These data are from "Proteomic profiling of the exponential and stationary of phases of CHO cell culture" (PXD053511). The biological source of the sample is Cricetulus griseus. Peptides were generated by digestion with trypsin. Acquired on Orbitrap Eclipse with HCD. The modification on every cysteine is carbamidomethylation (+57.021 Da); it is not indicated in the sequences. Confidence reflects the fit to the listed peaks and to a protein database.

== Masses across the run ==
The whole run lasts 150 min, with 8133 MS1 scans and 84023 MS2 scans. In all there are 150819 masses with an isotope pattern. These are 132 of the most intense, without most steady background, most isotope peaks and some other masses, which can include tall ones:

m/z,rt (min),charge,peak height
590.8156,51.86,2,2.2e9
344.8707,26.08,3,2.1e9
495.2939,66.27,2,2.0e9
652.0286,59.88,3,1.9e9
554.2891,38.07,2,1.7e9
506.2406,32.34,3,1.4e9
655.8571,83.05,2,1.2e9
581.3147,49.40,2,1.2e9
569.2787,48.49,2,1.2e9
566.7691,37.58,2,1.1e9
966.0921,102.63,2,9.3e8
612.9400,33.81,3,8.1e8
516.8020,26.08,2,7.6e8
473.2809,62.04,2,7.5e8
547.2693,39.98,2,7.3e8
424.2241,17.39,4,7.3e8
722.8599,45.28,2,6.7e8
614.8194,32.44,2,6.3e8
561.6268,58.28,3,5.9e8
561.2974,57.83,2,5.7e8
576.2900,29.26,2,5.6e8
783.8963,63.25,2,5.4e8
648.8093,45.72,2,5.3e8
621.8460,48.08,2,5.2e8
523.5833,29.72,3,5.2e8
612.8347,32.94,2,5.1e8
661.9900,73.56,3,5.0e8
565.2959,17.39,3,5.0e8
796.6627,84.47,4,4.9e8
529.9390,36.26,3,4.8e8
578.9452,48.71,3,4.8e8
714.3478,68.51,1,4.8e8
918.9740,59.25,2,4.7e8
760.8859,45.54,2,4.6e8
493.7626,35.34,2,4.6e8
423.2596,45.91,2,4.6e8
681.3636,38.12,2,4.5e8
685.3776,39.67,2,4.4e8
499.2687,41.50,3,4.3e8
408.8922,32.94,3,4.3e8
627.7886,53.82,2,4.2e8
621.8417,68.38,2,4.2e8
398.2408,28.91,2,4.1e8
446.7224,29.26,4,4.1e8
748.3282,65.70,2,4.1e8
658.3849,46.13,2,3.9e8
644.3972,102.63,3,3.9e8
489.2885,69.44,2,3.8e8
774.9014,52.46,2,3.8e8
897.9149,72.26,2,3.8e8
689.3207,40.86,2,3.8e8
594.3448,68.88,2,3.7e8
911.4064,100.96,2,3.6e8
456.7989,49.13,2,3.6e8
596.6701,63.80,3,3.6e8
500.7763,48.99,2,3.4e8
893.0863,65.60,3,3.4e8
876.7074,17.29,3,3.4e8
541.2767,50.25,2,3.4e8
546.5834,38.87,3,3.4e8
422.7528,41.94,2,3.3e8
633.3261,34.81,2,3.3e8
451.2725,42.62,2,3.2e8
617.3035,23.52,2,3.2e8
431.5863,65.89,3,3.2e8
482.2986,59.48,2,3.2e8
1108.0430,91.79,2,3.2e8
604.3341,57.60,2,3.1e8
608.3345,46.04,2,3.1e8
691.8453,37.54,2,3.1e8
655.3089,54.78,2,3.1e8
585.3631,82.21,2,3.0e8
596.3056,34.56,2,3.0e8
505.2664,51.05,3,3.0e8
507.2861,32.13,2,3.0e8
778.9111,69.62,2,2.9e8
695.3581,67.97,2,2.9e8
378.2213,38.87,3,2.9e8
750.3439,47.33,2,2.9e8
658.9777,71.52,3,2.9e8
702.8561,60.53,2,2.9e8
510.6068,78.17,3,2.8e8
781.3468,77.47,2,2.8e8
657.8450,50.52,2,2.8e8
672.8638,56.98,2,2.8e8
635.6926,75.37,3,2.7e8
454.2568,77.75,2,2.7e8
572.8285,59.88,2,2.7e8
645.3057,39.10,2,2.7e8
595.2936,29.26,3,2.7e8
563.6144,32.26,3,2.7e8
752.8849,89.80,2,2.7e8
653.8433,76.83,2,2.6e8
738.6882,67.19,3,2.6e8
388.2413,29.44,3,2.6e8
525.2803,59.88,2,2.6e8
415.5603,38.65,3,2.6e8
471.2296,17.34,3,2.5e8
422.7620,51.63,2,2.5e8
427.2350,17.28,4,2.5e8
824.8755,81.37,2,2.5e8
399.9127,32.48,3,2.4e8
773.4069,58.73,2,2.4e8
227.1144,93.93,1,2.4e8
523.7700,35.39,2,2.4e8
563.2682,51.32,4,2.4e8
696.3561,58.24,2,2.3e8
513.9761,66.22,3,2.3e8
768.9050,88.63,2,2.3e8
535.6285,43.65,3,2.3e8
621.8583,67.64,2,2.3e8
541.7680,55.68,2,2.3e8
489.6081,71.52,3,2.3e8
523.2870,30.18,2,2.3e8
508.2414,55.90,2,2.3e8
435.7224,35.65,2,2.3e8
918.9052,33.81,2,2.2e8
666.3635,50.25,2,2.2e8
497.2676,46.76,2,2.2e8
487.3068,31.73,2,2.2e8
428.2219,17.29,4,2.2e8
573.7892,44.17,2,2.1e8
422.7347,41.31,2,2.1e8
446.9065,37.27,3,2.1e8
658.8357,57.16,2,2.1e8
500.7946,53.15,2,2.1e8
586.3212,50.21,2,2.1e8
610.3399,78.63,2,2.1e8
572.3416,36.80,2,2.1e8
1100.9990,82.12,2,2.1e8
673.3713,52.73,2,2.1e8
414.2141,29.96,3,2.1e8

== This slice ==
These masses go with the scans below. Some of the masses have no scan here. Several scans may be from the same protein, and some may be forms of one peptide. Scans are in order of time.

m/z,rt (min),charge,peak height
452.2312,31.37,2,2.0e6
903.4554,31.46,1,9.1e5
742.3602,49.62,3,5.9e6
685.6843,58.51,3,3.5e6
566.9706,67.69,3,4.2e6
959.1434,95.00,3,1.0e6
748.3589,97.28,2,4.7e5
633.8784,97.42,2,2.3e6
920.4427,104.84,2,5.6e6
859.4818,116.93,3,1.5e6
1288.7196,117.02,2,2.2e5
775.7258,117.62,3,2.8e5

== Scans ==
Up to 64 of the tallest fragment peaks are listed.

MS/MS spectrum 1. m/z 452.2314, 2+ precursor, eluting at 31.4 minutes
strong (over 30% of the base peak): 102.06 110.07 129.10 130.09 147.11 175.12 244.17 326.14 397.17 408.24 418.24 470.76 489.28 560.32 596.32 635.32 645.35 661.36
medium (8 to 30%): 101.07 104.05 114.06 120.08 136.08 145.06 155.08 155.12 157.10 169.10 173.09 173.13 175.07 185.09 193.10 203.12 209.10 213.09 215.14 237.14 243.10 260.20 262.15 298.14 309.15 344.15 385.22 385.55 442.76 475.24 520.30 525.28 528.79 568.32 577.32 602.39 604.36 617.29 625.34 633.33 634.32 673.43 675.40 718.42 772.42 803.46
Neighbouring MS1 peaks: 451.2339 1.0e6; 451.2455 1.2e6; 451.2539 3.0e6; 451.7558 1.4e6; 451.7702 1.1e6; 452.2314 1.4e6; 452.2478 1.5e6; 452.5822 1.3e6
Identified fragments: 175.12 y1 +R | 262.15 y2 +S | 418.24 y4 +GV | 489.28 y5 +A | 560.32 y6 +A | 661.36 y7 +T | 114.06 b1 +(ac)-A | 243.10 b2 +E | 344.15 b3 +T | 326.14 b3-H2O | 397.17 b4-H2O | 102.06 immonium E
Candidates, best first:
* (ac)-AETAAGVSR - almost certain
Source protein: Transducin beta-like protein 3 (Tbl3, A0A8C2MXF5)

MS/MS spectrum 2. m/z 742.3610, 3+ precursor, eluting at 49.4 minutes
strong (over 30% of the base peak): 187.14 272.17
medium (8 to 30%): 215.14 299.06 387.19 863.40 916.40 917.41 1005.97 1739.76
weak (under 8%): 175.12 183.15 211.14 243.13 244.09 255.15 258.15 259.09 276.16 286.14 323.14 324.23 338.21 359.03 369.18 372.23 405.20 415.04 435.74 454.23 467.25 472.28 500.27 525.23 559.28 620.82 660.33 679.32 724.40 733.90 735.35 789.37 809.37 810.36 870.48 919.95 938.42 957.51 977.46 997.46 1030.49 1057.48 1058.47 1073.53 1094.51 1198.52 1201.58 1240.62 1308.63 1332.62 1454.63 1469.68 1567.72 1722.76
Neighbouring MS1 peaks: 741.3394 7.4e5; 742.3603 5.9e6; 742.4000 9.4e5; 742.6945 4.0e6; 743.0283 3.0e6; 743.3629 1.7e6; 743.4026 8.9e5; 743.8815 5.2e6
Identified fragments: 175.12 y1 +R | 272.17 y2 +P | 559.28 y5 +ATD | 660.33 y6 +T | 789.37 y7 +E | 1073.53 y10 +GVQ | 1201.58 y11 +Q | 1332.62 y12 +M | 1469.68 y13 +H | 735.35 y13++ | 863.40 y16++ +GAQ | 1005.97 y19++ +GDI | 215.14 b2 +TL | 387.19 b4 +GD | 500.27 b5 +I | 1308.63 b13 | 919.95 b18++ | 977.46 b19++ +D | 255.15 y2-NH3 | 997.46 y19-NH3++ | 369.18 b4-H2O | 187.14 a2 | 472.28 a5 | 286.14 int. LGD | 525.23 int. QHMQ
Candidates, best first:
* TLGDIGAQHMQGVQETATDPR - almost certain
Source protein: Hyccin PI4KA lipid kinase complex subunit 1 (Hycc1, A0A8C2M6P0)

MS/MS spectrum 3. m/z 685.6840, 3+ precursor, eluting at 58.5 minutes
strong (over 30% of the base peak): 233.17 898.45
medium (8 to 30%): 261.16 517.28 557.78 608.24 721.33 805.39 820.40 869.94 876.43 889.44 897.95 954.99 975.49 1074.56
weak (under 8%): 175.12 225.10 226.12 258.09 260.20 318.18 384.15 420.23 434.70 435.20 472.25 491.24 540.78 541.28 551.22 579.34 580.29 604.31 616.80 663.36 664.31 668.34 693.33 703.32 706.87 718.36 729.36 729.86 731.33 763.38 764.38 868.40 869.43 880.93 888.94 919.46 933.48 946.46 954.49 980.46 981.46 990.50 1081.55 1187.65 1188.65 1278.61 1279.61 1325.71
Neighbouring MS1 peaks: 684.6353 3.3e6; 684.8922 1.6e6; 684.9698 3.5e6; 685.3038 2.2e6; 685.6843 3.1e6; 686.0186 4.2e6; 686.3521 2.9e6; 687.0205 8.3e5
Identified fragments: 260.20 y2 +LK | 420.23 y3 +C | 517.28 y4 +P | 604.31 y5 +S | 718.36 y6 +N | 805.39 y7 +S | 876.43 y8 +A | 975.49 y9 +V | 1074.56 y10 +V | 1187.65 y11 +I | 897.95 y17++ | 954.49 y18++ +L | 261.16 b2 +FL | 318.18 b3 +G | 868.40 b8 | 434.70 b8++ | 491.24 b9++ +I | 540.78 b10++ +V | 888.94 y17-H2O++ | 946.46 b18-NH3++ | 233.17 a2 | 225.10 int. SH | 258.09 int. PC | 384.15 int. GPND | 551.22 int. PNDSH | 664.31 int. PNDSHI | 1188.65 y11 M+1
Candidates, best first:
* FLGPNDSHIVVASNSPCLK - almost certain
Source protein: Transducin beta-like protein 3 (Tbl3, A0A8C2MXF5)

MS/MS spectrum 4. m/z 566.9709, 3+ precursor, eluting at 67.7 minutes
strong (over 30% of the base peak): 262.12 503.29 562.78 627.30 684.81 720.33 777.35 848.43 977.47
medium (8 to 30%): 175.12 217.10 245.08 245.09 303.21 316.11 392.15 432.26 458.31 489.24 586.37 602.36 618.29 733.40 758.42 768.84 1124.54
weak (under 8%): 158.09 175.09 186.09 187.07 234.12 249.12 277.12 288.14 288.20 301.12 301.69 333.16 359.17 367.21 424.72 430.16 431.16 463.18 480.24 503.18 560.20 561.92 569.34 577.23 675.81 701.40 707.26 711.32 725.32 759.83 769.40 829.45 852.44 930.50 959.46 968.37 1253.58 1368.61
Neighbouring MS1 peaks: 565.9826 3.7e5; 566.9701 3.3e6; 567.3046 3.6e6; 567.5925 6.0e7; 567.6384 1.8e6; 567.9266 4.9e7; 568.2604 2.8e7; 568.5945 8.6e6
Identified fragments: 175.12 y1 +R | 288.20 y2 +L | 458.31 y4 +GI | 586.37 y5 +Q | 701.40 y6 +D | 758.42 y7 +G | 829.45 y8 +A | 930.50 y9 +T | 769.40 b7 | 158.09 y1-NH3 | 569.34 y5-NH3 | 852.44 b8-H2O
Candidates, best first:
* NSGLHFLTAGDQGILR - highly likely
Source protein: Transducin beta-like protein 3 (Tbl3, A0A8C2MXF5)
Likely also present: FNADEFEDMVAEKR [z=3] - 262.12 b2 | 303.21 y2 | 333.16 b3 | 432.26 y3 | 503.29 y4 | 577.23 b5 | 602.36 y5 | 733.40 y6 | 848.43 y7 | 968.37 b8 | 977.47 y8 | 1124.54 y9 | 1253.58 y10 | 1368.61 y11

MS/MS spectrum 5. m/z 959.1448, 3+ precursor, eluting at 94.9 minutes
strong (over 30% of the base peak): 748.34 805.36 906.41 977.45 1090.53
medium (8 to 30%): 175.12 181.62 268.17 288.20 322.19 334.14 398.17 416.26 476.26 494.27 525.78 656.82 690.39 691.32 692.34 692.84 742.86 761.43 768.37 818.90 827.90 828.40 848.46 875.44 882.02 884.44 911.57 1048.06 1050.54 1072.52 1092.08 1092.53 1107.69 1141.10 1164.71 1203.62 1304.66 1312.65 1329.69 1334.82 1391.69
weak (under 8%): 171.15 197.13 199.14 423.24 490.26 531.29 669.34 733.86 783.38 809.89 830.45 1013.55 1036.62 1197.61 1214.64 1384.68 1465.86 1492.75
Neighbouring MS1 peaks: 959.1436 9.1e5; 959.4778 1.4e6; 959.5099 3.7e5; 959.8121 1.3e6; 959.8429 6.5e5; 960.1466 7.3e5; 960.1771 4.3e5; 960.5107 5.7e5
Identified fragments: 175.12 y1 +R | 288.20 y2 +I | 416.26 y4 +GA | 531.29 y5 +D | 691.32 y6 +C | 748.34 y7 +G | 805.36 y8 +G | 906.41 y9 +T | 977.45 y10 +A | 1090.53 y11 +L | 1203.62 y12 +L | 1304.66 y13 +T | 1391.69 y14 +S | 1492.75 y15 +T | 322.19 b3 +AIH | 423.24 b4 +T | 494.27 b5 +A | 690.39 b7 +PV | 761.43 b8 +A | 848.46 b9 +S | 490.26 b10++ +M | 1050.54 b11 +A | 525.78 b11++ | 1197.61 b12 +F | 1312.65 b13 +D | 656.82 b13++ | 692.34 b14++ +A | 742.86 b15++ +T | 1072.52 y11-H2O | 476.26 b5-H2O | 830.45 b9-H2O | 733.86 b15-H2O++ | 827.90 b17-H2O++ | 884.44 b18-H2O++ | 197.13 int. PV | 268.17 int. APV | 334.14 int. AFD | 692.84 b14++ M+1 | 828.40 b17-H2O++ M+1
Candidates, best first:
* AIHTAPVASMAFDATSTLLATGGCDGAIR - almost certain
Source protein: Transducin beta-like protein 3 (Tbl3, A0A8C2MXF5)
Likely also present: VVSYFVSGCDPSIMGIGPVPAINGALKK [z=3] - 199.14 b2 | 911.57 y9 | 1107.69 y11 | 1164.71 y12 | 1334.82 y14 | 1465.86 y15

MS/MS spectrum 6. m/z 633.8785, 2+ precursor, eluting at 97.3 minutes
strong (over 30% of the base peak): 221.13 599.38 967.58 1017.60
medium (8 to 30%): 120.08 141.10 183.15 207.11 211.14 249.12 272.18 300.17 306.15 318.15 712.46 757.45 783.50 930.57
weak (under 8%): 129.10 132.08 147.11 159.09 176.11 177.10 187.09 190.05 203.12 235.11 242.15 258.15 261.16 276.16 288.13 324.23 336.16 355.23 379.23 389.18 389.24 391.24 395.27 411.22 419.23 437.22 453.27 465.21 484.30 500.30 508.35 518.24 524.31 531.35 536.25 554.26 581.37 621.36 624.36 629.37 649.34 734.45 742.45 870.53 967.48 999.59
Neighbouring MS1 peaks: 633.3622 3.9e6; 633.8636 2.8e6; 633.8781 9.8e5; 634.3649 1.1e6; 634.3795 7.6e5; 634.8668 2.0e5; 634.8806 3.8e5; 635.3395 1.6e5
Identified fragments: 147.11 y1 +K | 531.35 y5 | 757.45 y7 +PE | 379.23 y7++ | 870.53 y8 +L | 967.58 y9 +P | 484.30 y9++ | 300.17 b2 +LW | 129.10 y1-H2O | 272.18 a2 | 159.09 immonium W
Candidates, best first:
* LWPLPEALLSK - almost certain
Source protein: Transducin beta-like protein 3 (Tbl3, A0A8C2MXF5)
Likely also present: TFSFAIPLIEK [z=2] - 249.12 b2 | 276.16 y2 | 336.16 b3 | 389.24 y3 | 554.26 b5 | 599.38 y5 | 712.46 y6 | 783.50 y7 | 930.57 y8 | 1017.60 y9

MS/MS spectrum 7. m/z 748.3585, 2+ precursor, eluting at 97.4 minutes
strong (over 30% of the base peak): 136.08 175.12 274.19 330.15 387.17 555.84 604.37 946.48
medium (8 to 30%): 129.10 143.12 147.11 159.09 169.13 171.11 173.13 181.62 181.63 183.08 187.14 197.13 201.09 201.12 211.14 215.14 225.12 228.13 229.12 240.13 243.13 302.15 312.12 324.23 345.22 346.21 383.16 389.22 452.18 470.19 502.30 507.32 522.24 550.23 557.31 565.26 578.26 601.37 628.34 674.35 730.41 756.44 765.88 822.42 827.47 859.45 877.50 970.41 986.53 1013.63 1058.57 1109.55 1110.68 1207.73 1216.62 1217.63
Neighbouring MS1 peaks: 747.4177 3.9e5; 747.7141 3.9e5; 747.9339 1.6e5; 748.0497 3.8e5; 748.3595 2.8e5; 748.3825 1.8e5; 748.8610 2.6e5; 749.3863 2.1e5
Identified fragments: 175.12 y1 +R | 274.19 y2 +V | 389.22 y3 +D | 502.30 y4 +L | 601.37 y5 +V | 730.41 y6 +E | 859.45 y7 +E | 946.48 y8 +S | 1109.55 y9 +Y | 330.15 b3 +(pyro)-QFA | 387.17 b4 +G | 550.23 b5 +Y | 302.15 a3 | 522.24 a5 | 136.08 immonium Y
Candidates, best first:
* (pyro)-QFAGYSEEVLDVR - almost certain
Source protein: Transducin beta-like protein 3 (Tbl3, A0A8C2MXF5)

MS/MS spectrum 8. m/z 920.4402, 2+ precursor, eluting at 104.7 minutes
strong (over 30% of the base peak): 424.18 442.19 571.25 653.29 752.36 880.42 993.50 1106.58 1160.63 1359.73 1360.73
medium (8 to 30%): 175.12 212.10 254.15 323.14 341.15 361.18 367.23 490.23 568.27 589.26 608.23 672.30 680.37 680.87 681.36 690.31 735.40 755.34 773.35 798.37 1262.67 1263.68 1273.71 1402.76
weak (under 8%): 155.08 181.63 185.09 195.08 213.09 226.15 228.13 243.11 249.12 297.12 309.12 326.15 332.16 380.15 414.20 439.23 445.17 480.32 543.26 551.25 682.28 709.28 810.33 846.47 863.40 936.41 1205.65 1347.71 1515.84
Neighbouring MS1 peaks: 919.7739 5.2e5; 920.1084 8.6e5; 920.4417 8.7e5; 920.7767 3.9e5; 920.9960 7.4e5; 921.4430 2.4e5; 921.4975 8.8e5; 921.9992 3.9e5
Identified fragments: 846.47 y7 | 798.37 y13++
Candidates, best first:
* LMPEECFSPLDLFNK - about even
* PKPSTTATSRCGFCNR - less likely
More than one sequence is compatible with the scan.
Source protein: RNA/RNP complex-1-interacting phosphatase (Dusp11, A0A3L7H846), if the peptide is right
Likely also present: NPNLEIPNTLQELFAK [z=2] - 212.10 b2 | 326.15 b3 | 439.23 b4 | 568.27 b5 | 993.50 b9 | 1106.58 b10 | 1160.63 y10 | 1273.71 y11 | 1402.76 y12 | 1515.84 y13

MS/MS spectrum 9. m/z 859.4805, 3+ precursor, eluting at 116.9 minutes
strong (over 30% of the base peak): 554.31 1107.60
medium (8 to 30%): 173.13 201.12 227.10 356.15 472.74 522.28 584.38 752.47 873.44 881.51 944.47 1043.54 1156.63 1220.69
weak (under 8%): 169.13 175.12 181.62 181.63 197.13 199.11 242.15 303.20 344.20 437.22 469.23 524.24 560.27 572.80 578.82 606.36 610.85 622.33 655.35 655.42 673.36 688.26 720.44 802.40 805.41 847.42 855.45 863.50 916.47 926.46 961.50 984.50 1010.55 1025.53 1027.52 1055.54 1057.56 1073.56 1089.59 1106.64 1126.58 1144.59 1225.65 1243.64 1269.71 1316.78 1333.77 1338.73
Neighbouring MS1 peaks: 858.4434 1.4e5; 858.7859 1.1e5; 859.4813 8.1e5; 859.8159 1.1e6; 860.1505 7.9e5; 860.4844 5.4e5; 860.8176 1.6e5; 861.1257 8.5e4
Identified fragments: 303.20 y3 +GVK | 584.38 y6 +PAL | 655.42 y7 +A | 752.47 y8 +P | 881.51 y9 +E | 1010.55 y10 +E | 1107.60 y11 +P | 554.31 y11++ | 1220.69 y12 +L | 610.85 y12++ | 1333.77 y13 +L | 201.12 b2 +TV | 673.36 b6 | 1073.56 b10 | 1144.59 b11 +A | 863.50 y9-H2O | 1089.59 y11-H2O | 655.35 b6-H2O | 984.50 b9-H2O | 1055.54 b10-H2O | 1126.58 b11-H2O | 1225.65 b12-H2O | 1338.73 b13-H2O | 173.13 a2 | 169.13 int. VP-CO | 197.13 int. VP | 199.11 int. PE-CO | 227.10 int. PE | 242.15 int. AAV | 344.20 int. PVF | 356.15 int. PEE | 469.23 int. LPEE | 524.24 int. PEEPA | 560.27 int. PVFES
Candidates, best first:
* TVPVFESIEAAVLLPEEPAPALGVK - almost certain
Source protein: Transducin beta-like protein 3 (Tbl3, A0A8C2MXF5)

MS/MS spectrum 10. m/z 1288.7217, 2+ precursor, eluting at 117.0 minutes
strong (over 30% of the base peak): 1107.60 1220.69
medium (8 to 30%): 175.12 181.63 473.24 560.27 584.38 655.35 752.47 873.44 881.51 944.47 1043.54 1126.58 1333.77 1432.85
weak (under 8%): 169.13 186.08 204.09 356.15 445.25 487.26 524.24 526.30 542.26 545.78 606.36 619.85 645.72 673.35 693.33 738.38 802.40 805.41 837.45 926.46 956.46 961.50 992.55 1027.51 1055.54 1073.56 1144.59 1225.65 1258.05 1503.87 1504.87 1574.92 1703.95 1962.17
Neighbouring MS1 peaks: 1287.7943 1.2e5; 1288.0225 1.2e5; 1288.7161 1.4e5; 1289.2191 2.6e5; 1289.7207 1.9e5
Same neutral mass as scan 9, at another charge and at about the same time. Shared peaks include that scan's b10, b11, y6, y8, y9, y11, y12 and y13.
Identified fragments: 584.38 y6 | 752.47 y8 +PA | 881.51 y9 +E | 1107.60 y11 +PE | 1220.69 y12 +L | 1333.77 y13 +L | 1432.85 y14 +V | 1503.87 y15 +A | 1574.92 y16 +A | 1703.95 y17 +E | 673.35 b6 | 1073.56 b10 | 1144.59 b11 +A | 992.55 y10-H2O | 526.30 b5-H2O | 655.35 b6-H2O | 1055.54 b10-H2O | 1126.58 b11-H2O | 1225.65 b12-H2O | 356.15 int. PEE | 473.24 int. PVFE | 524.24 int. PEEPA | 560.27 int. PVFES | 1504.87 y15 M+1
Candidates, best first:
* TVPVFESIEAAVLLPEEPAPALGVK - highly likely
Source protein: Transducin beta-like protein 3 (Tbl3, A0A8C2MXF5)

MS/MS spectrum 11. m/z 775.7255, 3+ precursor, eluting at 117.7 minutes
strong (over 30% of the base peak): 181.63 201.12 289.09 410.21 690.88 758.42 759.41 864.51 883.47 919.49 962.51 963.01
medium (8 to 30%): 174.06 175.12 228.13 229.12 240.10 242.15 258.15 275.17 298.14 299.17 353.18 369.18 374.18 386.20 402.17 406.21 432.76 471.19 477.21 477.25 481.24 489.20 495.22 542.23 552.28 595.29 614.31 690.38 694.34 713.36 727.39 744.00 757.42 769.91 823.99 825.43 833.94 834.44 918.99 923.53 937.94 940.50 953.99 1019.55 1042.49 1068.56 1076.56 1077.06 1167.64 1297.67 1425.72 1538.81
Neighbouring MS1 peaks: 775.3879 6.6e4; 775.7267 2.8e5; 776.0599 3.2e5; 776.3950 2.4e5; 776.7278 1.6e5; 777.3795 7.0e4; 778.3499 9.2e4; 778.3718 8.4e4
Identified fragments: 275.17 y2 +QK | 406.21 y3 +M | 477.25 y4 +A | 614.31 y5 +H | 727.39 y6 +L | 940.50 y8 +NV | 1068.56 y9 +Q | 1167.64 y10 +V | 1425.72 y12 +EE | 713.36 y12++ | 1538.81 y13 +I | 769.91 y13++ | 833.94 y14++ +Q | 883.47 y15++ +V | 918.99 y16++ +A | 962.51 y17++ +S | 1076.56 y19++ +DL | 174.06 b1 +(ac)-M | 289.09 b2 +D | 402.17 b3 +L | 489.20 b4 +S | 258.15 y2-NH3 | 825.43 y14-NH3++ | 953.99 y17-NH3++ | 471.19 b4-H2O | 542.23 b5-H2O | 374.18 a3 | 299.17 int. AVQ | 386.20 int. SAVQ | 834.44 y14++ M+1 | 919.49 y16++ M+1 | 963.01 y17++ M+1 | 1077.06 y19++ M+1
Candidates, best first:
* (ac)-MDLSAVQIEEVQNVLHAMQK - almost certain
Source protein: Breast cancer type 1 susceptibility protein homolog (Brca1, A0A8C2M647)

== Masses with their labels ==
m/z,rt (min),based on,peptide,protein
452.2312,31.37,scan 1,(ac)-AETAAGVSR,Tbl3
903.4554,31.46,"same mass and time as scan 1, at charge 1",(ac)-AETAAGVSR,Tbl3
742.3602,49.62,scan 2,TLGDIGAQHMQGVQETATDPR,Hycc1
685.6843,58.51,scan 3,FLGPNDSHIVVASNSPCLK,Tbl3
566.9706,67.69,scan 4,NSGLHFLTAGDQGILR,Tbl3
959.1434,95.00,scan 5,AIHTAPVASMAFDATSTLLATGGCDGAIR,Tbl3
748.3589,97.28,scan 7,(pyro)-QFAGYSEEVLDVR,Tbl3
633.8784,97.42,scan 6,LWPLPEALLSK,Tbl3
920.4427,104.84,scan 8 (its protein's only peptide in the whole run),LMPEECFSPLDLFNK (uncertain),"Dusp11, if the peptide is right (rests on one peptide)"
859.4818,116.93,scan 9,TVPVFESIEAAVLLPEEPAPALGVK,Tbl3
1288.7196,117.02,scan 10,TVPVFESIEAAVLLPEEPAPALGVK,Tbl3
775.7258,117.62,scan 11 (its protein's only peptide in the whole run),(ac)-MDLSAVQIEEVQNVLHAMQK,Brca1 (rests on one peptide)

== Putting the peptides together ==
- Scans 1, 3, 4, 5, 6, 7, 9 and 10: 7 peptides of Transducin beta-like protein 3 (Tbl3, A0A8C2MXF5). These scans cover residues 2-10, 106-134, 232-272, 329-360 and 448-458 of its 800 residues.